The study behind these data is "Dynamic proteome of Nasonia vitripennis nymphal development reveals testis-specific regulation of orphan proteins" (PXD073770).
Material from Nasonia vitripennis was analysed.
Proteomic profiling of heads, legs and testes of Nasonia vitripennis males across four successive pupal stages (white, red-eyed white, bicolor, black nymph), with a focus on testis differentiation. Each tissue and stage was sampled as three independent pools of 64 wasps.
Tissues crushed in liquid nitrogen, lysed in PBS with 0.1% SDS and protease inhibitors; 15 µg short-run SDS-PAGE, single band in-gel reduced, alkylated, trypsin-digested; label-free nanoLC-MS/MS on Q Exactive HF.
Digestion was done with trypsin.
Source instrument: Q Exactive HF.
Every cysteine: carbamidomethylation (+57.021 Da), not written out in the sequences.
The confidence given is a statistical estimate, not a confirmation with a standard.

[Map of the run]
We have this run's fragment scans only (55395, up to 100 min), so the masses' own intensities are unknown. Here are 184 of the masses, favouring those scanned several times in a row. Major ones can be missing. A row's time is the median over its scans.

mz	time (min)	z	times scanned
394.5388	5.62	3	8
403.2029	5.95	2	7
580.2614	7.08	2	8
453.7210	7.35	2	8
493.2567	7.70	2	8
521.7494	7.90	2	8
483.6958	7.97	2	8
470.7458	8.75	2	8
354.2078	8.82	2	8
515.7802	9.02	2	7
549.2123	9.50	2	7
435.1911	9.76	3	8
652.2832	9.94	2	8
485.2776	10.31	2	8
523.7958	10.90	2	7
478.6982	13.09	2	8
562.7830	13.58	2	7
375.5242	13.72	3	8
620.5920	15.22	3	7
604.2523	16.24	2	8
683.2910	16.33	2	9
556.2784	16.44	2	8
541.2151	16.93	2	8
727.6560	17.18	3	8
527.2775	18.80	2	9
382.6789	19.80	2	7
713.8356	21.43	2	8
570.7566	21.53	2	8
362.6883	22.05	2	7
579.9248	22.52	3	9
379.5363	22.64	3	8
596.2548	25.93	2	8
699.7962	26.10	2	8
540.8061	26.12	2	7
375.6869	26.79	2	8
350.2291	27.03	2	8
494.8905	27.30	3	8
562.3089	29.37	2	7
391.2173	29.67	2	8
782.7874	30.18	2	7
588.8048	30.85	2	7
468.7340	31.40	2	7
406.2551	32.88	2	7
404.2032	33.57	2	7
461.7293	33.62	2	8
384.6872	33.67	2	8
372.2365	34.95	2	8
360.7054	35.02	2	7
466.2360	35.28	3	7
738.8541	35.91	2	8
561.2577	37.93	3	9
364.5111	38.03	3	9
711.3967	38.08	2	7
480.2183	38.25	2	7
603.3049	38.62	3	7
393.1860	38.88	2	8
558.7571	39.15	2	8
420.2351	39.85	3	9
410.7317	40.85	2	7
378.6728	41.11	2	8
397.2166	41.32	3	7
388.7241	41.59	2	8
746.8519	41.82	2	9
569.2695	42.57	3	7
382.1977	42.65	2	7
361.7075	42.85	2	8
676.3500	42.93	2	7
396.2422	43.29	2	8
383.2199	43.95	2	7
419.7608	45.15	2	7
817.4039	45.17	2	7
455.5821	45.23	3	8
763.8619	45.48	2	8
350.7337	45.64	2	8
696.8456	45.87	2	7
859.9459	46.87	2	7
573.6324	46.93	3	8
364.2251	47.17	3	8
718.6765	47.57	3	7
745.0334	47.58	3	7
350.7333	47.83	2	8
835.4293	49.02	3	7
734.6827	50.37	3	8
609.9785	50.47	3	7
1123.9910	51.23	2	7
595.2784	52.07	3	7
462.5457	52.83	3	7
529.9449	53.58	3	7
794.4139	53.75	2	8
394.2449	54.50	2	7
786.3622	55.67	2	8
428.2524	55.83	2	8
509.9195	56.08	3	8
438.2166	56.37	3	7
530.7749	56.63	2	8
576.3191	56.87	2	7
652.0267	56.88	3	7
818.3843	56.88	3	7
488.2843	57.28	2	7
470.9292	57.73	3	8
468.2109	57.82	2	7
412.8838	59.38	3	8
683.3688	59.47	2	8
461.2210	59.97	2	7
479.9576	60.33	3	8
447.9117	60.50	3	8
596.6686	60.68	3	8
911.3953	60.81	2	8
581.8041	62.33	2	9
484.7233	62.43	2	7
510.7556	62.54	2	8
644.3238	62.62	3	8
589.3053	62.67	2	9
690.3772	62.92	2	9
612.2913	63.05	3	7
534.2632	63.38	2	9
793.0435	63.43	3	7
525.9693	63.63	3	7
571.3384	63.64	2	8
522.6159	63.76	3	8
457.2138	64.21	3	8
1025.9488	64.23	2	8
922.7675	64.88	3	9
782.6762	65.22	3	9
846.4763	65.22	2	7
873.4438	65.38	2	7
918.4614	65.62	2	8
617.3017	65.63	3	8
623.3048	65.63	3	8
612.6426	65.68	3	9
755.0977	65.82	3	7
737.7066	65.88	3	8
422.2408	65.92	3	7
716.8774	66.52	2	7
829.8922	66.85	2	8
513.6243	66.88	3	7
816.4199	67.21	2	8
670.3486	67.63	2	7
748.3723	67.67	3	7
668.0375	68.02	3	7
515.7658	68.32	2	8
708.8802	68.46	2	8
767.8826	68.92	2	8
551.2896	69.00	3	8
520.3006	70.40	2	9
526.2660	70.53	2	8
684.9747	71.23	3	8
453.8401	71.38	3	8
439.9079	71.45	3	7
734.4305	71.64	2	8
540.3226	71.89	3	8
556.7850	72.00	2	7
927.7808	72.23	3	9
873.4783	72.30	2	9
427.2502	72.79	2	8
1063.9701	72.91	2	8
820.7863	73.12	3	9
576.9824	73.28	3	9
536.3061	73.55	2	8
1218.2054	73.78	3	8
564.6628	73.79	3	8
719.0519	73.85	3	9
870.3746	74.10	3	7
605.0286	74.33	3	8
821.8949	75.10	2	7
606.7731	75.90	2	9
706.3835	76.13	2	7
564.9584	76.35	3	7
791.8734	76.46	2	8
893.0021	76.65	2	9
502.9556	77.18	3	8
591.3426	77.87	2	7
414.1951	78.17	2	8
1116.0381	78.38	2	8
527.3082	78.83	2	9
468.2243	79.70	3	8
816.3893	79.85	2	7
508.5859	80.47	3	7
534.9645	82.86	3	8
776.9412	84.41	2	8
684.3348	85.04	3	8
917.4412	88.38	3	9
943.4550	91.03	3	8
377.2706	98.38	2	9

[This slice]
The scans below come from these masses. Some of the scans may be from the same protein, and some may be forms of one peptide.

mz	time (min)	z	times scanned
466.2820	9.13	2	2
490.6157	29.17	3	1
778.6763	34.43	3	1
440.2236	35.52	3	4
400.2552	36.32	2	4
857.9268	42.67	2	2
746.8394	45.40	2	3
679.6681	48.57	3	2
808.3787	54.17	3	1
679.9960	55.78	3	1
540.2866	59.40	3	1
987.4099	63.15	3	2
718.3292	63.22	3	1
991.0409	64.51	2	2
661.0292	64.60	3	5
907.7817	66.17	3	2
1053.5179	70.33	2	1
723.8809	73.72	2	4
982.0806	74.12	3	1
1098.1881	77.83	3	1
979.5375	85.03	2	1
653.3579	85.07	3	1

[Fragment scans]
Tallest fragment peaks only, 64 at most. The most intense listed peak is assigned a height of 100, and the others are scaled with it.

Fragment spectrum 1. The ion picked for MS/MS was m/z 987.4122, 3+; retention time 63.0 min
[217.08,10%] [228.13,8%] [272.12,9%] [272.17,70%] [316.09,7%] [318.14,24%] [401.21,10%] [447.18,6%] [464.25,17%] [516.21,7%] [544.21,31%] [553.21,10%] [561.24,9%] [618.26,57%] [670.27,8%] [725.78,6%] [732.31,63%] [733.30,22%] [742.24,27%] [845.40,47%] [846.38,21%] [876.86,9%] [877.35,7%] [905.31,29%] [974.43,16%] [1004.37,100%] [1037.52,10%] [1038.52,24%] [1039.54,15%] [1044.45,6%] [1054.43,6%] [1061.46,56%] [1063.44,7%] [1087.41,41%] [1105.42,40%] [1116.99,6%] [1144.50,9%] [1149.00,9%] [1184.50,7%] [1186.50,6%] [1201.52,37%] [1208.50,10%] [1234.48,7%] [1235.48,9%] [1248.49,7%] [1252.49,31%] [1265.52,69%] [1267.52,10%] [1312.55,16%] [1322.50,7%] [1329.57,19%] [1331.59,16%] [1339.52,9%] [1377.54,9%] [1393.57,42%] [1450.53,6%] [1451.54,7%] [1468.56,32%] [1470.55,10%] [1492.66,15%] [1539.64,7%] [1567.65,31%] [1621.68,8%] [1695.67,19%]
Peptide: HGMEDGDYVTFSEVQGM(+15.99)SELNGCEPR - very strong
Protein: E1 ubiquitin-activating enzyme (A0A7M7T829)
Annotated peaks: 217.08 -> int(SE) | 228.13 -> int(VQ) | 272.12 -> y4-H2O++ | 272.17 -> y2+ | 401.21 -> y3+ | 544.21 -> y4-NH3+ | 553.21 -> b10++ | 561.24 -> y4+ | 618.26 -> y5+ | 670.27 -> b12++ | 725.78 -> b13-H2O++ | 732.31 -> y6+ | 742.24 -> b7+ | 845.40 -> y7+ | 876.86 -> b16++ | 905.31 -> b8+ | 974.43 -> y8+ | 1004.37 -> b9+ | 1044.45 -> y9-NH3+ | 1061.46 -> y9+ | 1087.41 -> b10-H2O+ | 1105.42 -> b10+ | 1144.50 -> y10-CH4SO+ | 1201.52 -> y11-CH4SO+ | 1208.50 -> y10+ | 1234.48 -> b11-H2O+ | 1235.48 -> b11-H2O+ isotope | 1248.49 -> y11-NH3+ | 1252.49 -> b11+ | 1265.52 -> y11+ | 1339.52 -> b12+ | 1393.57 -> y12+ | 1450.53 -> b13-H2O+ | 1451.54 -> b13-H2O+ isotope | 1468.56 -> b13+ | 1492.66 -> y13+ | 1539.64 -> a14+ | 1567.65 -> b14+ | 1621.68 -> y14+ | 1695.67 -> b15+

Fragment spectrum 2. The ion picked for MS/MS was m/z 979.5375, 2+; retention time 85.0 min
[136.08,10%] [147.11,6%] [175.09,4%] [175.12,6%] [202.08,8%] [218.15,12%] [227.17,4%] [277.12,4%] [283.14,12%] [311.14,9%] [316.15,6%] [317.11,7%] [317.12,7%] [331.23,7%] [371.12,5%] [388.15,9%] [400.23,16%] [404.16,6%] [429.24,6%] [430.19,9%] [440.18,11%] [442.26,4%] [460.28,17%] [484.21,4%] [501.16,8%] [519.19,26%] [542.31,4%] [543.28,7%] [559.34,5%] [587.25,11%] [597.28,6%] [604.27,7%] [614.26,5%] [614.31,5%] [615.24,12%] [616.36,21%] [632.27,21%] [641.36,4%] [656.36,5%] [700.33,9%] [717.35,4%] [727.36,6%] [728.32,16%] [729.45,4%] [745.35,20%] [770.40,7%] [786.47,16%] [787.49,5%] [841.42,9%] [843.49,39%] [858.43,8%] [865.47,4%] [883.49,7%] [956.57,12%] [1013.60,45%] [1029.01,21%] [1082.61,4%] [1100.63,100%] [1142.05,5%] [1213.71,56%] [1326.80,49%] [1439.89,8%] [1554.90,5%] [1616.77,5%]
Peptide: MANSDILISGLGGLGVEIAK - very strong
Protein: E1 ubiquitin-activating enzyme (A0A7M7T829)
Annotated peaks: 147.11 -> y1+ | 175.09 -> a2+ | 202.08 -> int(NS) | 218.15 -> y2+ | 227.17 -> int(IL) | 331.23 -> y3+ | 388.15 -> int(ANSD) | 404.16 -> b4+ | 430.19 -> int(NSDI) | 442.26 -> y4-H2O+ | 460.28 -> y4+ | 519.19 -> b5+ | 559.34 -> y5+ | 604.27 -> a6+ | 614.26 -> b6-H2O+ | 615.24 -> b6-NH3+ | 616.36 -> y6+ | 632.27 -> b6+ | 717.35 -> a7+ | 728.32 -> b7-NH3+ | 729.45 -> y7+ | 745.35 -> b7+ | 786.47 -> y8+ | 841.42 -> b8-NH3+ | 843.49 -> y9+ | 956.57 -> y10+ | 1013.60 -> y11+ | 1082.61 -> y12-H2O+ | 1100.63 -> y12+ | 1213.71 -> y13+ | 1326.80 -> y14+ | 1439.89 -> y15+ | 1554.90 -> y16+

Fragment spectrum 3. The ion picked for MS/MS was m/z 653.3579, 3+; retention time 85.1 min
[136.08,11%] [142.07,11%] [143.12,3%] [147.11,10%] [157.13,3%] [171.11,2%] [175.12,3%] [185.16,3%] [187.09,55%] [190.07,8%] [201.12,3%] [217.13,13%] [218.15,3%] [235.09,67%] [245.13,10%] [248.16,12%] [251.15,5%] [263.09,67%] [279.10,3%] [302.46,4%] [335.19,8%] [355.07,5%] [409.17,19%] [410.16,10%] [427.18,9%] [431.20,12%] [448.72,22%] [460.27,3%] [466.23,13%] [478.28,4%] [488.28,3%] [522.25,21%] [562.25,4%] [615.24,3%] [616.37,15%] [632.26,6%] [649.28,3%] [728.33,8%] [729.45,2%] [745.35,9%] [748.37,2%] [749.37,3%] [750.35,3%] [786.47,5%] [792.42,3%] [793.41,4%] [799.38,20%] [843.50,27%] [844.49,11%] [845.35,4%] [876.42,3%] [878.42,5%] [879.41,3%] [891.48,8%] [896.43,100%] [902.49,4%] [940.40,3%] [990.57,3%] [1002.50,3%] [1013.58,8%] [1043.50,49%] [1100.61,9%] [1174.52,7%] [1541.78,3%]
Same neutral mass as scan 2, at another charge and at about the same time. The peaks in common include scan 2's y2+, y4+, y6+, y7+, y8+, y9+, y11+ and y12+.
Peptide: MANSDILISGLGGLGVEIAK - very strong
Protein: E1 ubiquitin-activating enzyme (A0A7M7T829)
Annotated peaks: 147.11 -> y1+ | 201.12 -> y2-NH3+ | 218.15 -> y2+ | 460.27 -> y4+ | 615.24 -> b6-NH3+ | 616.37 -> y6+ | 632.26 -> b6+ | 728.33 -> b7-NH3+ | 729.45 -> y7+ | 745.35 -> b7+ | 786.47 -> y8+ | 843.50 -> y9+ | 1002.50 -> b10+ | 1013.58 -> y11+ | 1100.61 -> y12+
Probably co-isolated: MMFPFWMSTK (2+), giving 248.16 -> y2+ | 263.09 -> b2+ | 335.19 -> y3+ | 410.16 -> b3+ | 466.23 -> y4+ | 799.38 -> y6+ | 896.43 -> y7+ | 1043.50 -> y8+

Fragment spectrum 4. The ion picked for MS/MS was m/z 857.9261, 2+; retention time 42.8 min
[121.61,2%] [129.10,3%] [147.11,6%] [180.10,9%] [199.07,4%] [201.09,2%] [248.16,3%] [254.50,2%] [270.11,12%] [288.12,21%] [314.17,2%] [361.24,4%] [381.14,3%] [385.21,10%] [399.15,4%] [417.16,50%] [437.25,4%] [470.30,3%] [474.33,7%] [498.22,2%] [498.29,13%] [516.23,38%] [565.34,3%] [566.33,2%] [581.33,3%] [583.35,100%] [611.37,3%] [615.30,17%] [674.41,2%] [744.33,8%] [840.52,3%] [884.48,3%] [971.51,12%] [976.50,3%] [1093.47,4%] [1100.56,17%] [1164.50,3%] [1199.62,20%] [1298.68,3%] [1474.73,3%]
Peptide: (+42.01)-SSAEVVESSVDPPNKK - very strong
Protein: E1 ubiquitin-activating enzyme (A0A7M7T829)
Annotated peaks: 129.10 -> y1-H2O+ | 147.11 -> y1+ | 199.07 -> b2-H2O+ | 201.09 -> int(AE) | 270.11 -> b3-H2O+ | 288.12 -> b3+ | 399.15 -> b4-H2O+ | 417.16 -> b4+ | 437.25 -> int(PPNK) | 498.22 -> b5-H2O+ | 516.23 -> b5+ | 566.33 -> y5-NH3+ | 583.35 -> y5+ | 615.30 -> b6+ | 744.33 -> b7+ | 884.48 -> y8+ | 971.51 -> y9+ | 1100.56 -> y10+ | 1199.62 -> y11+ | 1298.68 -> y12+

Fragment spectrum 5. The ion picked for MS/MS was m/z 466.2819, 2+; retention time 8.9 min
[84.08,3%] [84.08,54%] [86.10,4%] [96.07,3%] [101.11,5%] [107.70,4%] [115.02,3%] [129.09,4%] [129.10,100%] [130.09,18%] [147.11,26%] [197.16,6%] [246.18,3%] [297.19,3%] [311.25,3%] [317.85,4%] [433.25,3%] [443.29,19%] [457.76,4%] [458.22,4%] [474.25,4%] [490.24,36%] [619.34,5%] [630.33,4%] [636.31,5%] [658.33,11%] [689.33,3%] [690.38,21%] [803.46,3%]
Peptide: KIASTAGGVK - very strong
Protein: E1 ubiquitin-activating enzyme (A0A7M7T829)
Annotated peaks: 84.08 -> imm(K-NH3) | 86.10 -> imm(L/I) | 101.11 -> a1+ | 129.10 -> y1-H2O+ | 130.09 -> y1-NH3+ | 147.11 -> y1+ | 246.18 -> y2+ | 457.76 -> prec-NH3++ | 619.34 -> y7+ | 690.38 -> y8+ | 803.46 -> y9+

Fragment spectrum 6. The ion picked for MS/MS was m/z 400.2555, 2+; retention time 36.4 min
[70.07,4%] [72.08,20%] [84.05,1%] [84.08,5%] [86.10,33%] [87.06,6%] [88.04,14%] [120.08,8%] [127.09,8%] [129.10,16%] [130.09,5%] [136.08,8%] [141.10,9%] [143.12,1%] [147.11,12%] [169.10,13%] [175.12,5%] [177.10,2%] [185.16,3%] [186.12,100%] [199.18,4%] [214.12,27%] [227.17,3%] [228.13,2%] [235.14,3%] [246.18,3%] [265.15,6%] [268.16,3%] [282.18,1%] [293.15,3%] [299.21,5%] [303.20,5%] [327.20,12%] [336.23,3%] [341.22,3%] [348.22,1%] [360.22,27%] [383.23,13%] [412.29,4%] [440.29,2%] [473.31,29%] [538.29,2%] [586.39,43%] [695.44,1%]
Peptide: NVILGGVK - very strong
Protein: E1 ubiquitin-activating enzyme (A0A7M7T829)
Annotated peaks: 72.08 -> imm(V) | 84.08 -> imm(K-NH3) | 86.10 -> imm(L/I) | 87.06 -> a1+ | 129.10 -> y1-H2O+ | 130.09 -> y1-NH3+ | 147.11 -> y1+ | 186.12 -> a2+ | 199.18 -> int(IL-CO) | 214.12 -> b2+ | 227.17 -> int(IL) | 228.13 -> int(LGG) | 246.18 -> y2+ | 299.21 -> a3+ | 303.20 -> y3+ | 327.20 -> b3+ | 341.22 -> int(ILGG) | 360.22 -> y4+ | 412.29 -> a4+ | 440.29 -> b4+ | 473.31 -> y5+ | 586.39 -> y6+

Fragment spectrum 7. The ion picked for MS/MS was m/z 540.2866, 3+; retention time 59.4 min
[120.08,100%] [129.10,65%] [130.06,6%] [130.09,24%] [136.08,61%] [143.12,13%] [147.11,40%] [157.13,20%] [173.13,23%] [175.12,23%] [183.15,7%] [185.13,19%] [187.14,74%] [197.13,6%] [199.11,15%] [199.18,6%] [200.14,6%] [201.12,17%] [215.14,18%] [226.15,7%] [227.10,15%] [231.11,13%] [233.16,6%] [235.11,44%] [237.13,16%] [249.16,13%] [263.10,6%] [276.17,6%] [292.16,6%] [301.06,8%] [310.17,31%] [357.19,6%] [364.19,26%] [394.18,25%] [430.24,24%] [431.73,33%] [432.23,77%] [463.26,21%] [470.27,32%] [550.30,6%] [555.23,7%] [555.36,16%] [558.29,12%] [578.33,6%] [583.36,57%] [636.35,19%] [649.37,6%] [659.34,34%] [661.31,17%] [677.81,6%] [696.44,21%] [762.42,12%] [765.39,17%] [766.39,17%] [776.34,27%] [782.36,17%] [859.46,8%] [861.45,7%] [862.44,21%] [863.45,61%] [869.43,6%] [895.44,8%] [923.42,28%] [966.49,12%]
Peptide: RAELIIFDDNEGVK - very strong
Protein: Vacuolar protein-sorting-associated protein 25 (A0A7M7T7R1)
Annotated peaks: 120.08 -> imm(F) | 129.10 -> y1-H2O+ | 130.09 -> y1-NH3+ | 147.11 -> y1+ | 357.19 -> b3+ | 470.27 -> b4+ | 555.36 -> a5+ | 583.36 -> b5+ | 661.31 -> y6+ | 696.44 -> b6+ | 776.34 -> y7+ | 923.42 -> y8+

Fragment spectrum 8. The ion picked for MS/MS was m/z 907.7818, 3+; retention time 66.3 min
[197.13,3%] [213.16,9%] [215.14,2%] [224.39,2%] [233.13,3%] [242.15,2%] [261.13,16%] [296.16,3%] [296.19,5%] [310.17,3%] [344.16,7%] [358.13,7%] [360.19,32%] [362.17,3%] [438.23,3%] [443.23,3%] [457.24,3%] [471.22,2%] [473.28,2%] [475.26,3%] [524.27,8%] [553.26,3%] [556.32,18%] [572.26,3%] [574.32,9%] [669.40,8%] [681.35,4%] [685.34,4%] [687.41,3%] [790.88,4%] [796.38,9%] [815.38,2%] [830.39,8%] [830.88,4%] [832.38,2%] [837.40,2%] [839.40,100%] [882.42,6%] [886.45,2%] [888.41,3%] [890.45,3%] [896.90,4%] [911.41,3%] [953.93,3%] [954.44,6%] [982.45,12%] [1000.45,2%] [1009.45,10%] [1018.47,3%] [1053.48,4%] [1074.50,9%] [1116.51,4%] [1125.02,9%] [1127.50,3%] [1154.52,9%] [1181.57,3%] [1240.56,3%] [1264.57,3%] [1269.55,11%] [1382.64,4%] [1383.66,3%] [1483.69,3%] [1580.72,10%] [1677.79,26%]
Peptide: VLM(+15.99)LTLQNDPPTLDTAADDKDQYK - very strong
Protein: non-specific serine/threonine protein kinase (A0A7M7H8M9)
Annotated peaks: 197.13 -> int(LT-H2O) | 213.16 -> b2+ | 215.14 -> int(LT) | 233.13 -> int(LM(+15.99)-CO) | 242.15 -> int(LQ) | 261.13 -> int(LM(+15.99)) | 296.16 -> int(PPT) | 296.19 -> b3-CH4SO+ | 310.17 -> y2+ | 344.16 -> int(M(+15.99)LT-H2O) | 358.13 -> int(QND) | 360.19 -> b3+ | 362.17 -> int(M(+15.99)LT) | 438.23 -> y3+ | 471.22 -> int(LQND) | 473.28 -> b4+ | 475.26 -> int(LM(+15.99)LT) | 524.27 -> int(PPTLD) | 553.26 -> y4+ | 556.32 -> b5-H2O+ | 574.32 -> b5+ | 669.40 -> b6-H2O+ | 681.35 -> y5+ | 687.41 -> b6+ | 790.88 -> y14++ | 796.38 -> y6+ | 830.39 -> y15-H2O++ | 830.88 -> y15-NH3++ | 839.40 -> y15++ | 886.45 -> prec-CH4SO+++ | 888.41 -> y16-NH3++ | 896.90 -> y16++ | 911.41 -> y7+ | 953.93 -> y17++ | 982.45 -> y8+ | 1009.45 -> y18-NH3++ | 1053.48 -> y9+ | 1074.50 -> y19++ | 1116.51 -> y20-NH3++ | 1125.02 -> y20++ | 1154.52 -> y10+ | 1181.57 -> y21++ | 1269.55 -> y11+ | 1382.64 -> y12+ | 1483.69 -> y13+ | 1580.72 -> y14+ | 1677.79 -> y15+

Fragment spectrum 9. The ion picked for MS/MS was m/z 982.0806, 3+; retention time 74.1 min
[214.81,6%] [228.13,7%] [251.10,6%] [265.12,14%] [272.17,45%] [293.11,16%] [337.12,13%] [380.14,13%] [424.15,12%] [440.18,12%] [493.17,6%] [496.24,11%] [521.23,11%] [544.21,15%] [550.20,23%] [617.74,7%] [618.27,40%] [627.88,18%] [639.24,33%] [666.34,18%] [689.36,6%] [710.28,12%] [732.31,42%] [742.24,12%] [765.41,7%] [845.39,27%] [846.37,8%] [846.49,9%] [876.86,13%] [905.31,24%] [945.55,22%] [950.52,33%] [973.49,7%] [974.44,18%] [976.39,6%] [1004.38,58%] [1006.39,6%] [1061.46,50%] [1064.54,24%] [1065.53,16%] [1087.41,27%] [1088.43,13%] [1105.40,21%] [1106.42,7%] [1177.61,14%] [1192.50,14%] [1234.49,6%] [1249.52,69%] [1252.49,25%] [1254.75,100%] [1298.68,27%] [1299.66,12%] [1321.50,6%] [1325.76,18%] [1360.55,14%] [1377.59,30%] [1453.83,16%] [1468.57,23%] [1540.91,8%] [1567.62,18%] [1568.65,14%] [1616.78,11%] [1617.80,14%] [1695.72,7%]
Compared with scan 1, the neutral mass is about 15.99 Da lighter. The peaks in common include scan 1's b14+, b16++, y2+, y5+, y6+, y7+, y8+ and y9+. Shifted by that mass: that scan's y10+ to 1192.50, y11+ to 1249.52, y12+ to 1377.59.
Peptide: HGMEDGDYVTFSEVQGMSELNGCEPR - very strong
Protein: E1 ubiquitin-activating enzyme (A0A7M7T829)
Annotated peaks: 228.13 -> int(VQ) | 272.17 -> y2+ | 544.21 -> y4-NH3+ | 617.74 -> b11-H2O++ | 618.27 -> y5+ | 732.31 -> y6+ | 742.24 -> b7+ | 845.39 -> y7+ | 876.86 -> b16++ | 905.31 -> b8+ | 974.44 -> y8+ | 976.39 -> prec-NH3+++ | 1004.38 -> b9+ | 1061.46 -> y9+ | 1087.41 -> b10-H2O+ | 1192.50 -> y10+ | 1234.49 -> b11-H2O+ | 1249.52 -> y11+ | 1252.49 -> b11+ | 1321.50 -> b12-H2O+ | 1360.55 -> y12-NH3+ | 1377.59 -> y12+ | 1468.57 -> b13+ | 1567.62 -> b14+ | 1695.72 -> b15+

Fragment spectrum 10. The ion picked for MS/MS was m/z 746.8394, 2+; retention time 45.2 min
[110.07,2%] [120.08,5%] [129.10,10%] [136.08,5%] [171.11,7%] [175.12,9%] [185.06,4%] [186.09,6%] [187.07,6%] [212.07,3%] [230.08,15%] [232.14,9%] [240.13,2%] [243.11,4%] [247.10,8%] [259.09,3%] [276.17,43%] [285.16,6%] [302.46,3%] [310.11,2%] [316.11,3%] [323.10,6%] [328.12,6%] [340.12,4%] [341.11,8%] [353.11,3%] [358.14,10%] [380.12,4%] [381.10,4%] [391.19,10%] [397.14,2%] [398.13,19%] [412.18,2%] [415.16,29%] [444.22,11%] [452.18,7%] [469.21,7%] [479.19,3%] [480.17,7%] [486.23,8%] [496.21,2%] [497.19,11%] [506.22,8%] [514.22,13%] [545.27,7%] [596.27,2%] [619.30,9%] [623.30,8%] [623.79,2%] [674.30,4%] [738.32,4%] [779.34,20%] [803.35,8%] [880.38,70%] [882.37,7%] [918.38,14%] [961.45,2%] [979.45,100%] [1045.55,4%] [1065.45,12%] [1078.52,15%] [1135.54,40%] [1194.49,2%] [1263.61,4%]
Peptide: DNQGVVTCLDDTR - very strong
Protein: E1 ubiquitin-activating enzyme (A0A7M7T829)
Annotated peaks: 175.12 -> y1+ | 186.09 -> int(QG) | 212.07 -> b2-H2O+ | 230.08 -> b2+ | 243.11 -> int(NQ) | 276.17 -> y2+ | 285.16 -> int(QGV) | 340.12 -> b3-H2O+ | 341.11 -> b3-NH3+ | 358.14 -> b3+ | 391.19 -> y3+ | 397.14 -> b4-H2O+ | 398.13 -> b4-NH3+ | 415.16 -> b4+ | 486.23 -> a5+ | 496.21 -> b5-H2O+ | 497.19 -> b5-NH3+ | 506.22 -> y4+ | 514.22 -> b5+ | 596.27 -> b6-NH3+ | 619.30 -> y5+ | 623.30 -> y11-H2O++ | 623.79 -> y11-NH3++ | 738.32 -> prec-NH3++ | 779.34 -> y6+ | 880.38 -> y7+ | 961.45 -> y8-H2O+ | 979.45 -> y8+ | 1078.52 -> y9+ | 1135.54 -> y10+

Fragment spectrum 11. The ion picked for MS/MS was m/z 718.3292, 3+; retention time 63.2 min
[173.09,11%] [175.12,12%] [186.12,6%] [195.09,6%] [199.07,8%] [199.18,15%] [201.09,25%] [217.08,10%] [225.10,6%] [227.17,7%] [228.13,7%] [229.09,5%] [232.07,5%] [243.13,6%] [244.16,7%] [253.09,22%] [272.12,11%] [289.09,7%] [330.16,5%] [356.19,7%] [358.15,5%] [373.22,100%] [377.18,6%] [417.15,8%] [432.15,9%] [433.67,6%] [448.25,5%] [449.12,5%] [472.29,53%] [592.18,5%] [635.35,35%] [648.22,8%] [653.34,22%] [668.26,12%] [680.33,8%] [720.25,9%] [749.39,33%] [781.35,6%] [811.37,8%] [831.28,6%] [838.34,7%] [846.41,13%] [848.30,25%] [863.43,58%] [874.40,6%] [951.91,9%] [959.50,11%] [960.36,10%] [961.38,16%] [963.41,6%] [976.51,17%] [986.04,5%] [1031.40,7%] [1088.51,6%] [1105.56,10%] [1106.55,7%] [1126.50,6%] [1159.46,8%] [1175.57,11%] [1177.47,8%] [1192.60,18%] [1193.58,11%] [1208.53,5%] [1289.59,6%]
Peptide: AEACCQQLSELNNYVPTR - very strong
Protein: E1 ubiquitin-activating enzyme (A0A7M7T829)
Annotated peaks: 173.09 -> a2+ | 175.12 -> y1+ | 199.07 -> int(SE-H2O) | 201.09 -> b2+ | 217.08 -> int(SE) | 228.13 -> y4-NH3++ | 229.09 -> int(NN) | 232.07 -> int(AC) | 243.13 -> int(EL) | 272.12 -> b3+ | 289.09 -> int(CQ) | 330.16 -> int(LSE) | 356.19 -> y3-NH3+ | 373.22 -> y3+ | 377.18 -> int(NYV) | 417.15 -> int(CQQ) | 432.15 -> b4+ | 449.12 -> int(CCQ) | 472.29 -> y4+ | 592.18 -> b5+ | 635.35 -> y5+ | 653.34 -> y11++ | 720.25 -> b6+ | 749.39 -> y6+ | 831.28 -> b7-NH3+ | 846.41 -> y7-NH3+ | 848.30 -> b7+ | 863.43 -> y7+ | 959.50 -> y8-NH3+ | 961.38 -> b8+ | 976.51 -> y8+ | 1105.56 -> y9+ | 1175.57 -> y10-NH3+ | 1192.60 -> y10+

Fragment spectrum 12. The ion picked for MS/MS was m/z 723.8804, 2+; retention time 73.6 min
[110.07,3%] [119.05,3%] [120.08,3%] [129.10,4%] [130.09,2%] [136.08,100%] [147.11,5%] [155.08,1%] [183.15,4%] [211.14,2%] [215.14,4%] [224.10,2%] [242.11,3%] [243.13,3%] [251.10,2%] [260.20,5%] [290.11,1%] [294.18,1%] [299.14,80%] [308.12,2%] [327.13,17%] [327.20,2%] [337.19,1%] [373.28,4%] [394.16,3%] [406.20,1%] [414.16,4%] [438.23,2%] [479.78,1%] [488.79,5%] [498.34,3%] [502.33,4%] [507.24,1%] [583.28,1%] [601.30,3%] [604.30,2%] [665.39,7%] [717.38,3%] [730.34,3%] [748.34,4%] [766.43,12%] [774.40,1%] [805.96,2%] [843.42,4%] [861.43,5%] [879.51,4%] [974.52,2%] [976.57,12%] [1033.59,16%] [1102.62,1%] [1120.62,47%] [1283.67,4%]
Peptide: YYSGPLTYEILK - very strong
Protein: E1 ubiquitin-activating enzyme (A0A7M7T829)
Annotated peaks: 129.10 -> y1-H2O+ | 130.09 -> y1-NH3+ | 136.08 -> imm(Y) | 147.11 -> y1+ | 155.08 -> int(GP) | 183.15 -> int(PL-CO) | 211.14 -> int(PL) | 215.14 -> int(LT) | 224.10 -> int(SGP-H2O) | 242.11 -> int(SGP) | 243.13 -> int(EI) | 251.10 -> int(YS) | 260.20 -> y2+ | 290.11 -> int(YSG-H2O) | 299.14 -> a2+ | 308.12 -> int(YSG) | 327.13 -> b2+ | 373.28 -> y3+ | 394.16 -> int(TYE) | 406.20 -> int(YEI) | 414.16 -> b3+ | 479.78 -> y8-H2O++ | 488.79 -> y8++ | 502.33 -> y4+ | 507.24 -> int(LTYE) | 604.30 -> int(PLTYE) | 665.39 -> y5+ | 717.38 -> int(PLTYEI) | 766.43 -> y6+ | 879.51 -> y7+ | 976.57 -> y8+ | 1033.59 -> y9+ | 1102.62 -> y10-H2O+ | 1120.62 -> y10+

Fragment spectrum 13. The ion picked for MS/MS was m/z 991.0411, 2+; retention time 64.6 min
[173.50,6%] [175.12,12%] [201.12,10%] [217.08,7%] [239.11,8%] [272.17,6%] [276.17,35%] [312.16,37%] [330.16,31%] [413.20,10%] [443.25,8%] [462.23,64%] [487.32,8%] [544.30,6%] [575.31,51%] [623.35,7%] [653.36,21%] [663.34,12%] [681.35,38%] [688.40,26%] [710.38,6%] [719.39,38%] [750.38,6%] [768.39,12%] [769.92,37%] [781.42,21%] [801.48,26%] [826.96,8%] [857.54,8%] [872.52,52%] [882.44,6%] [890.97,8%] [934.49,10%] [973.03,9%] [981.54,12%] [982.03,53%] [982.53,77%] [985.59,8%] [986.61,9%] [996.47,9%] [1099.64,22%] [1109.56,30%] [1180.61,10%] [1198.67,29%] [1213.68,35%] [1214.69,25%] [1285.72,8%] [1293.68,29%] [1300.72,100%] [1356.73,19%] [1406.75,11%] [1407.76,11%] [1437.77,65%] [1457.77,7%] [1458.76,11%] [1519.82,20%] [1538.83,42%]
Peptide: ISEITHSNNIALIIGETR - very strong
Protein: E1 ubiquitin-activating enzyme (A0A7M7T829)
Annotated peaks: 175.12 -> y1+ | 201.12 -> b2+ | 217.08 -> int(SE) | 239.11 -> int(TH) | 276.17 -> y2+ | 312.16 -> b3-H2O+ | 330.16 -> b3+ | 443.25 -> b4+ | 462.23 -> y4+ | 544.30 -> b5+ | 575.31 -> y5+ | 653.36 -> a6+ | 663.34 -> b6-H2O+ | 681.35 -> b6+ | 688.40 -> y6+ | 710.38 -> y13-H2O++ | 719.39 -> y13++ | 750.38 -> b7-H2O+ | 768.39 -> b7+ | 769.92 -> y14++ | 801.48 -> y7+ | 872.52 -> y8+ | 882.44 -> b8+ | 890.97 -> y16++ | 934.49 -> y17++ | 982.03 -> prec-H2O++ | 982.53 -> prec-NH3++ | 985.59 -> y9+ | 996.47 -> b9+ | 1099.64 -> y10+ | 1109.56 -> b10+ | 1180.61 -> b11+ | 1213.68 -> y11+ | 1293.68 -> b12+ | 1300.72 -> y12+ | 1406.75 -> b13+ | 1407.76 -> b13+ isotope | 1437.77 -> y13+ | 1519.82 -> b14+ | 1538.83 -> y14+

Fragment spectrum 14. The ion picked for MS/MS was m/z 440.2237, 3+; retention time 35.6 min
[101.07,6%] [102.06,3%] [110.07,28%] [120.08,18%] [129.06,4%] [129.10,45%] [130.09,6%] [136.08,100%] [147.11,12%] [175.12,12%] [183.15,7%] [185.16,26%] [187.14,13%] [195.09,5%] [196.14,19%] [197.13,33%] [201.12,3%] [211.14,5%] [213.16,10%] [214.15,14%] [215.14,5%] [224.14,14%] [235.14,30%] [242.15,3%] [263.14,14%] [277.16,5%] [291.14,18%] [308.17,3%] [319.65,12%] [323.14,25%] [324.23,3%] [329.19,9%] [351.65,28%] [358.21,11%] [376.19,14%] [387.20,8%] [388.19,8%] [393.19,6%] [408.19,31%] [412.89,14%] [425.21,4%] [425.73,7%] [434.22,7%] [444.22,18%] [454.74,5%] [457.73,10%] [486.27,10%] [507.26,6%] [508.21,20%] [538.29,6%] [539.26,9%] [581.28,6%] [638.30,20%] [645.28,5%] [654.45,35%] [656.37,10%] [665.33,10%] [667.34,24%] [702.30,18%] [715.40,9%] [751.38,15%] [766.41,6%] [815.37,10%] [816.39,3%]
Peptide: QLYVLGHDAM(+15.99)R - very strong
Protein: E1 ubiquitin-activating enzyme (A0A7M7T829)
Annotated peaks: 101.07 -> a1+ | 110.07 -> imm(H) | 136.08 -> imm(Y) | 175.12 -> y1+ | 185.16 -> int(VL-CO) | 195.09 -> int(GH) | 213.16 -> int(VL) | 214.15 -> a2+ | 224.14 -> b2-H2O+ | 235.14 -> int(YV-CO) | 242.15 -> b2+ | 263.14 -> int(YV) | 277.16 -> int(LY) | 291.14 -> y5-CH4SO++ | 308.17 -> int(LGH) | 319.65 -> y6-CH4SO++ | 323.14 -> y5++ | 329.19 -> y3-CH4SO+ | 351.65 -> y6++ | 376.19 -> y7-CH4SO++ | 387.20 -> b3-H2O+ | 388.19 -> b3-NH3+ | 393.19 -> y3+ | 408.19 -> y7++ | 425.73 -> y8-CH4SO++ | 434.22 -> prec-H2O+++ | 444.22 -> y4-CH4SO+ | 454.74 -> b8-H2O++ | 457.73 -> y8++ | 486.27 -> b4-H2O+ | 507.26 -> y9-CH4SO++ | 508.21 -> y4+ | 539.26 -> y9++ | 638.30 -> y6-CH4SO+ | 645.28 -> y5+ | 656.37 -> b6-H2O+ | 702.30 -> y6+ | 751.38 -> y7-CH4SO+ | 815.37 -> y7+

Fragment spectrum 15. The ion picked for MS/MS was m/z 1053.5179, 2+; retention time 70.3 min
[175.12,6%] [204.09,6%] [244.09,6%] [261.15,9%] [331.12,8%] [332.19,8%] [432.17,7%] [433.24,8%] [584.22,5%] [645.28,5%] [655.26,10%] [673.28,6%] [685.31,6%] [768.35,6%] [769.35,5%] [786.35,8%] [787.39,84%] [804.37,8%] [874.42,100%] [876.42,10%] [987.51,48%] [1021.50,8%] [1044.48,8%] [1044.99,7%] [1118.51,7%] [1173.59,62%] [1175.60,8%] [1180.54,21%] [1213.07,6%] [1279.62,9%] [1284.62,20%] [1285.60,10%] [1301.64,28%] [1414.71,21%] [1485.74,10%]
Peptide: no confident match

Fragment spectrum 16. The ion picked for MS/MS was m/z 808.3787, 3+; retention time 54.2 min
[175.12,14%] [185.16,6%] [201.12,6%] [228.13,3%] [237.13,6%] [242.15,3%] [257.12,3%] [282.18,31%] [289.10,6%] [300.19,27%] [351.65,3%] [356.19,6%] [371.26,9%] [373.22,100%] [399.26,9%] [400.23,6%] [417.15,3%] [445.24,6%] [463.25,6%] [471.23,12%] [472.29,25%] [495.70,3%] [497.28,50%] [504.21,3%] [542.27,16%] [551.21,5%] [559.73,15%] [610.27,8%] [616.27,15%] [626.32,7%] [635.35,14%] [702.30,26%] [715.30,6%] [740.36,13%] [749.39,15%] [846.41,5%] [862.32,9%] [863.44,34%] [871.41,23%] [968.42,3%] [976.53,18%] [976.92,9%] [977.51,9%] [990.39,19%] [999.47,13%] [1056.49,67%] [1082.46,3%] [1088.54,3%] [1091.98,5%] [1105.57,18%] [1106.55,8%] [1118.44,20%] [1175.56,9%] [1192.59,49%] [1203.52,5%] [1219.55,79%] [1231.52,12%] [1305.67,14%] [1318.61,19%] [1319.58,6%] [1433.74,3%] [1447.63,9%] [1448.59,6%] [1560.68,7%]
Compared with scan 11, the neutral mass is about 270.15 Da heavier. Shared peaks include scan 11's y3+, y4+, y5+, y6+, y7+, y8+, y9+ and y10+. Shifted by that mass: scan 11's b2+ to 471.23 (b4+ here), b3+ to 542.27 (b5+ here), b4+ to 702.30 (b6+ here), b5+ to 862.32 (b7+ here), b6+ to 990.39 (b8+ here).
Peptide: NRAEACCQQLSELNNYVPTR - very strong
Protein: E1 ubiquitin-activating enzyme (A0A7M7T829)
Annotated peaks: 175.12 -> y1+ | 201.12 -> int(LS) | 228.13 -> y4-NH3++ | 242.15 -> int(QL) | 257.12 -> int(QQ) | 289.10 -> int(CQ) | 351.65 -> b6++ | 356.19 -> y3-NH3+ | 373.22 -> y3+ | 417.15 -> int(CQQ) | 471.23 -> b4+ | 472.29 -> y4+ | 495.70 -> b8++ | 542.27 -> b5+ | 551.21 -> b9-NH3++ | 559.73 -> b9++ | 616.27 -> b10++ | 635.35 -> y5+ | 702.30 -> b6+ | 715.30 -> b12-H2O++ | 749.39 -> y6+ | 846.41 -> y7-NH3+ | 862.32 -> b7+ | 863.44 -> y7+ | 976.53 -> y8+ | 990.39 -> b8+ | 1088.54 -> y9-NH3+ | 1105.57 -> y9+ | 1118.44 -> b9+ | 1175.56 -> y10-NH3+ | 1192.59 -> y10+ | 1231.52 -> b10+ | 1305.67 -> y11+ | 1433.74 -> y12+ | 1560.68 -> b13+

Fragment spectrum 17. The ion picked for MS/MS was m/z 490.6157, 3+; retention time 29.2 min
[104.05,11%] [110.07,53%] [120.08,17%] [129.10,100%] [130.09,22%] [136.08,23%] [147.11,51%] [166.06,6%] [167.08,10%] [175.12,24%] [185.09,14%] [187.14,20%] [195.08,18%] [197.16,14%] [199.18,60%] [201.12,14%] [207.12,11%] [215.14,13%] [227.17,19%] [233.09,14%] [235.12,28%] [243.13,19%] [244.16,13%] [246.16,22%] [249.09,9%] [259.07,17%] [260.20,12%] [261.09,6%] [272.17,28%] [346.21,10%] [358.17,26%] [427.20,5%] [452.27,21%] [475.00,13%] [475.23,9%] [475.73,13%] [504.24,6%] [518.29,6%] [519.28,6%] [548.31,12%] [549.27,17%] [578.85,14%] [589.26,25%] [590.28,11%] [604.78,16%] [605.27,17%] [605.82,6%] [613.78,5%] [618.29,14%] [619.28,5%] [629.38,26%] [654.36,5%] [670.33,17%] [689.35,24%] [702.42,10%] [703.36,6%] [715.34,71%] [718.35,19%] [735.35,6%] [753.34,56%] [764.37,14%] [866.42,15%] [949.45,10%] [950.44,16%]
Peptide: DPTKRPTATELLK - strong
Protein: non-specific serine/threonine protein kinase (A0A7M7H8M9)
Annotated peaks: 129.10 -> y1-H2O+ | 130.09 -> y1-NH3+ | 147.11 -> y1+ | 185.09 -> a2+ | 187.14 -> y3++ | 195.08 -> b2-H2O+ | 260.20 -> y2+ | 452.27 -> y12+++ | 578.85 -> y10++ | 605.82 -> b11++ | 629.38 -> y11++

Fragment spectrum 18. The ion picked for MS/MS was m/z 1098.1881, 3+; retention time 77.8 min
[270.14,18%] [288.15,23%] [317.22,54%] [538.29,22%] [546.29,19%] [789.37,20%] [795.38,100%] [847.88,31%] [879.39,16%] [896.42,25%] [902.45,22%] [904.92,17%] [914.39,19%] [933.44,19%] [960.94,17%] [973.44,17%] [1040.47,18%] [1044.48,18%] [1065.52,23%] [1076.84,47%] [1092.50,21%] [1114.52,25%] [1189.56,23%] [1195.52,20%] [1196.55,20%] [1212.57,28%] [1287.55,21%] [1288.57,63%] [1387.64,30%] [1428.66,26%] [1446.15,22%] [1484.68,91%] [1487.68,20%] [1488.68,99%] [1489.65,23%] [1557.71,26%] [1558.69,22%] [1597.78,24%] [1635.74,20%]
Peptide: SVTLHDNM(+15.99)ICQIEHLGSQFYLNENDIGK isolated at M+1 - very strong
Protein: E1 ubiquitin-activating enzyme (A0A7M7T829)
Annotated peaks: 270.14 -> b3-H2O+ | 288.15 -> b3+ | 317.22 -> y3+ | 538.29 -> b5+ | 546.29 -> y5+ | 789.37 -> y7+ | 847.88 -> b14++ | 902.45 -> y8+ | 914.39 -> b8+ | 1040.47 -> b18++ | 1044.48 -> y18-NH3++ | 1065.52 -> y9+ | 1189.56 -> y20++ | 1195.52 -> b20++ | 1212.57 -> y10+ | 1428.66 -> b12+ | 1446.15 -> y24++ | 1484.68 -> y13+ | 1557.71 -> b13+ | 1597.78 -> y14+

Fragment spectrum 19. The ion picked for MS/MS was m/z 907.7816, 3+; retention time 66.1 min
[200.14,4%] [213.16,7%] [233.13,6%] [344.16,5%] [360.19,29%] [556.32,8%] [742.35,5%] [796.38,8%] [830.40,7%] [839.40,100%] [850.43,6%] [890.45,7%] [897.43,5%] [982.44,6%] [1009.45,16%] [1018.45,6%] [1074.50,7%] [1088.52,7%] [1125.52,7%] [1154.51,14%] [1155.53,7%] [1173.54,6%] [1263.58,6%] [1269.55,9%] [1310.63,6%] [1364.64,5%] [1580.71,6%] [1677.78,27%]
The same precursor as scan 8 and at about the same time. The peaks in common include that scan's y6+, y8+, y10+, y11+, y14+, y15+, y15++ and y19++.
Peptide: VLM(+15.99)LTLQNDPPTLDTAADDKDQYK - strong
Protein: non-specific serine/threonine protein kinase (A0A7M7H8M9)
Annotated peaks: 213.16 -> b2+ | 360.19 -> b3+ | 556.32 -> b5-H2O+ | 742.35 -> y13++ | 796.38 -> y6+ | 830.40 -> y15-H2O++ | 839.40 -> y15++ | 982.44 -> y8+ | 1009.45 -> y18-NH3++ | 1074.50 -> y19++ | 1154.51 -> y10+ | 1269.55 -> y11+ | 1364.64 -> y12-H2O+ | 1580.71 -> y14+ | 1677.78 -> y15+

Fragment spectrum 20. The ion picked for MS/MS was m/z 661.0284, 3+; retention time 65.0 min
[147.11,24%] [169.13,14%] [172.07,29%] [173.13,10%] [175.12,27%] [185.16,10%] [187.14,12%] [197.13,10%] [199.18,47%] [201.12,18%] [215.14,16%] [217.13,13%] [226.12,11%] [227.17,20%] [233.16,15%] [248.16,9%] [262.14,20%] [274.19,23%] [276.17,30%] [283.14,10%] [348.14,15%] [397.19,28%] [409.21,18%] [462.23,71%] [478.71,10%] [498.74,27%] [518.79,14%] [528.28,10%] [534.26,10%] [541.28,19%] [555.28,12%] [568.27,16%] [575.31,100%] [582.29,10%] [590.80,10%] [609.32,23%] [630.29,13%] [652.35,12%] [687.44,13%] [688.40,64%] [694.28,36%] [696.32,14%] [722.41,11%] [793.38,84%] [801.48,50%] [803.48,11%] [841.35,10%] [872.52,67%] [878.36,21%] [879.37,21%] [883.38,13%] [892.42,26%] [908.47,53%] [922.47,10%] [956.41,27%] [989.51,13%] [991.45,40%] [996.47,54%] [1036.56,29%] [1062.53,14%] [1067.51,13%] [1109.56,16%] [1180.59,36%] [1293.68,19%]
Same neutral mass as scan 13, in a different charge state and at about the same time. Recurring here: that scan's b12+, y1+, y2+, y4+, y5+, y6+, y7+ and y8+.
Peptide: ISEITHSNNIALIIGETR - very strong
Protein: E1 ubiquitin-activating enzyme (A0A7M7T829)
Annotated peaks: 173.13 -> a2+ | 175.12 -> y1+ | 187.14 -> int(IT-CO) | 197.13 -> int(IT-H2O) | 199.18 -> int(LI-CO) | 201.12 -> b2+ | 215.14 -> int(IT) | 227.17 -> int(LI) | 276.17 -> y2+ | 462.23 -> y4+ | 498.74 -> b9++ | 555.28 -> b10++ | 575.31 -> y5+ | 582.29 -> b11-NH3++ | 590.80 -> b11++ | 688.40 -> y6+ | 801.48 -> y7+ | 872.52 -> y8+ | 996.47 -> b9+ | 1109.56 -> b10+ | 1180.59 -> b11+ | 1293.68 -> b12+

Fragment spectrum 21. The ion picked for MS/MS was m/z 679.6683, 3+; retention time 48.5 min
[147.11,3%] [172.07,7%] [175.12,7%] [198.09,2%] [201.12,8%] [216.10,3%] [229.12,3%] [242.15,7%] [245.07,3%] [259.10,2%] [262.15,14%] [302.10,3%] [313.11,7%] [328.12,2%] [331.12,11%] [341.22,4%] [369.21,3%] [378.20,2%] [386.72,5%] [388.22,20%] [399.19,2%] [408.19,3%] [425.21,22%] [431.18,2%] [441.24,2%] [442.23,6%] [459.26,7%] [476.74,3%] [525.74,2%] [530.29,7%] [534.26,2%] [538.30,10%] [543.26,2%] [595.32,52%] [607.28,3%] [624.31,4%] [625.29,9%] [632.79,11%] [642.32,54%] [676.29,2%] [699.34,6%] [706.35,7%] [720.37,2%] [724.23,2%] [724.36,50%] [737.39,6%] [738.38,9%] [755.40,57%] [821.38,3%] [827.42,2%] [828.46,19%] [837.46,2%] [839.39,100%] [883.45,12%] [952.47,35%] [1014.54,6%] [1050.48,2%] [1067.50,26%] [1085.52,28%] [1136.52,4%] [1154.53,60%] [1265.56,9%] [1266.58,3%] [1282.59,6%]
Peptide: NGSKPSAIQSDIDEGLYSR - very strong
Protein: E1 ubiquitin-activating enzyme (A0A7M7T829)
Annotated peaks: 172.07 -> b2+ | 175.12 -> y1+ | 198.09 -> int(QS-H2O) | 201.12 -> int(DI-CO) | 216.10 -> int(QS) | 229.12 -> int(DI) | 242.15 -> int(IQ) | 245.07 -> int(DE) | 259.10 -> b3+ | 262.15 -> y2+ | 302.10 -> int(DEG) | 313.11 -> int(QSD-H2O) | 331.12 -> int(QSD) | 369.21 -> int(PSAI) | 378.20 -> b8++ | 408.19 -> y3-NH3+ | 425.21 -> y3+ | 431.18 -> int(SDID) | 442.23 -> b9++ | 476.74 -> y8++ | 525.74 -> y9-NH3++ | 538.30 -> y4+ | 543.26 -> b11++ | 595.32 -> y5+ | 624.31 -> b7-H2O+ | 625.29 -> b7-NH3+ | 632.79 -> y11-H2O++ | 642.32 -> b7+ | 706.35 -> y6-H2O+ | 724.36 -> y6+ | 737.39 -> b8-H2O+ | 738.38 -> b8-NH3+ | 755.40 -> b8+ | 821.38 -> y7-H2O+ | 839.39 -> y7+ | 883.45 -> b9+ | 952.47 -> y8+ | 1050.48 -> y9-NH3+ | 1067.50 -> y9+ | 1085.52 -> b11+ | 1136.52 -> y10-H2O+ | 1154.53 -> y10+ | 1265.56 -> y11-NH3+ | 1282.59 -> y11+
Probably co-isolated: GSNSWANLAAPSGK (2+), giving 147.11 -> y1+ | 388.22 -> y4+ | 459.26 -> y5+ | 530.29 -> y6+ | 828.46 -> y9+ | 1014.54 -> y10+

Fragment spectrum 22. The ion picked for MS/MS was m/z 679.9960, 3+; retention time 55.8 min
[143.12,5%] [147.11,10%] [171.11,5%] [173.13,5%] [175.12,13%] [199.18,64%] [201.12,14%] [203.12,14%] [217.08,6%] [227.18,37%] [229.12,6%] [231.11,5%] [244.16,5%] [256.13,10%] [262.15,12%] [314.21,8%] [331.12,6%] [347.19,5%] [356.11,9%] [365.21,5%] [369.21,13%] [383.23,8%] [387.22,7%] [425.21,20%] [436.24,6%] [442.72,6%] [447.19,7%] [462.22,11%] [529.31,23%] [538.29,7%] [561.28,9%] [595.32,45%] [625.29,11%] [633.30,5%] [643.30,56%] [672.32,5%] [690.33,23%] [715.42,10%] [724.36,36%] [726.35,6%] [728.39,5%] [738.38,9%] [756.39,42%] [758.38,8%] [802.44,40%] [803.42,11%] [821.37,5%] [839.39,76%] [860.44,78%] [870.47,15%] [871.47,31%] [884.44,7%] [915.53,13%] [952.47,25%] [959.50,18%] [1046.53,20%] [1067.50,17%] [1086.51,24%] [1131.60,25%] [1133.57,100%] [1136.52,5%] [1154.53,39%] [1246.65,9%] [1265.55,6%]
Against scan 21, this peptide measures about 0.98 Da heavier. Shared peaks include that scan's y3+, y4+, y5+, y6+, y7+, y8+, y9+ and y10+. Moved by the same mass, divided by the ion's charge: scan 21's b7+ to 643.30, b8+ to 756.39, b9+ to 884.44, b9++ to 442.72, b11+ to 1086.51.
Peptide: N(+0.98)GSKPSAIQSDIDEGLYSR - strong
Protein: E1 ubiquitin-activating enzyme (A0A7M7T829)
Annotated peaks: 175.12 -> y1+ | 256.13 -> int(PSA) | 262.15 -> y2+ | 331.12 -> int(QSD) | 369.21 -> int(PSAI) | 425.21 -> y3+ | 442.72 -> b9++ | 538.29 -> y4+ | 595.32 -> y5+ | 625.29 -> b7-H2O+ | 643.30 -> b7+ | 724.36 -> y6+ | 728.39 -> a8+ | 738.38 -> b8-H2O+ | 756.39 -> b8+ | 821.37 -> y7-H2O+ | 839.39 -> y7+ | 884.44 -> b9+ | 952.47 -> y8+ | 1067.50 -> y9+ | 1086.51 -> b11+ | 1136.52 -> y10-H2O+ | 1154.53 -> y10+

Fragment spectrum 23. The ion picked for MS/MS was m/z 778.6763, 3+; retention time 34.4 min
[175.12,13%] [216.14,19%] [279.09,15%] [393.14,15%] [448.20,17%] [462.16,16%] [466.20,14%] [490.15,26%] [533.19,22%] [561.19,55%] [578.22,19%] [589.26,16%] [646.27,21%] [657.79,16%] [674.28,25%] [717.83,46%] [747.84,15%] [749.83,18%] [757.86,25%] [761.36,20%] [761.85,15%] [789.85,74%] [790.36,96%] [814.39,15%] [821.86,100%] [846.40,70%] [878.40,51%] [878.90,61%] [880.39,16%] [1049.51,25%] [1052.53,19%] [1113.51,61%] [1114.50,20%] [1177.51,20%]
Peptide: no reliable match

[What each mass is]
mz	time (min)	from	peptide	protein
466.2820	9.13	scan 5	KIASTAGGVK	E1 ubiquitin-activating enzyme (A0A7M7T829)
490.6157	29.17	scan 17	DPTKRPTATELLK	non-specific serine/threonine protein kinase (A0A7M7H8M9)
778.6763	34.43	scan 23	no label	-
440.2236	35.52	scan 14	QLYVLGHDAM(+15.99)R	E1 ubiquitin-activating enzyme (A0A7M7T829)
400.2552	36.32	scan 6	NVILGGVK	E1 ubiquitin-activating enzyme (A0A7M7T829)
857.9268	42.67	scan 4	(+42.01)-SSAEVVESSVDPPNKK	E1 ubiquitin-activating enzyme (A0A7M7T829)
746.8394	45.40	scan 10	DNQGVVTCLDDTR	E1 ubiquitin-activating enzyme (A0A7M7T829)
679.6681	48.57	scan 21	NGSKPSAIQSDIDEGLYSR	E1 ubiquitin-activating enzyme (A0A7M7T829)
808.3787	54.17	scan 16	NRAEACCQQLSELNNYVPTR	E1 ubiquitin-activating enzyme (A0A7M7T829)
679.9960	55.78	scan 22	N(+0.98)GSKPSAIQSDIDEGLYSR	E1 ubiquitin-activating enzyme (A0A7M7T829)
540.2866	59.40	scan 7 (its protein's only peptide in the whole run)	RAELIIFDDNEGVK	Vacuolar protein-sorting-associated protein 25 (A0A7M7T7R1) (rests on one peptide)
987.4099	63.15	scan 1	HGMEDGDYVTFSEVQGM(+15.99)SELNGCEPR	E1 ubiquitin-activating enzyme (A0A7M7T829)
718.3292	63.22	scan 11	AEACCQQLSELNNYVPTR	E1 ubiquitin-activating enzyme (A0A7M7T829)
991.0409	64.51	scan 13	ISEITHSNNIALIIGETR	E1 ubiquitin-activating enzyme (A0A7M7T829)
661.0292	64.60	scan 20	ISEITHSNNIALIIGETR	E1 ubiquitin-activating enzyme (A0A7M7T829)
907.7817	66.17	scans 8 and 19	VLM(+15.99)LTLQNDPPTLDTAADDKDQYK	non-specific serine/threonine protein kinase (A0A7M7H8M9)
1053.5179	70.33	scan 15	no label	-
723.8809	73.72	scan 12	YYSGPLTYEILK	E1 ubiquitin-activating enzyme (A0A7M7T829)
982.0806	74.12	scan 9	HGMEDGDYVTFSEVQGMSELNGCEPR	E1 ubiquitin-activating enzyme (A0A7M7T829)
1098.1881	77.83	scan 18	SVTLHDNM(+15.99)ICQIEHLGSQFYLNENDIGK isolated at M+1	E1 ubiquitin-activating enzyme (A0A7M7T829)
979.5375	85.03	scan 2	MANSDILISGLGGLGVEIAK	E1 ubiquitin-activating enzyme (A0A7M7T829)
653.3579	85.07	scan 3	MANSDILISGLGGLGVEIAK	E1 ubiquitin-activating enzyme (A0A7M7T829)

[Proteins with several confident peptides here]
- Scans 1, 2, 3, 4, 5, 6, 9, 10, 11, 12, 13, 14, 16, 18, 20, 21 and 22: 13 peptides of E1 ubiquitin-activating enzyme (A0A7M7T829). These scans cover residues 2-17, 19-28, 39-68, 70-157, 175-192 and 227-265 of its 1050 residues.
- Scans 8, 17 and 19: 2 peptides of non-specific serine/threonine protein kinase (A0A7M7H8M9). These scans cover residues 489-512 and 529-541 of its 746 residues.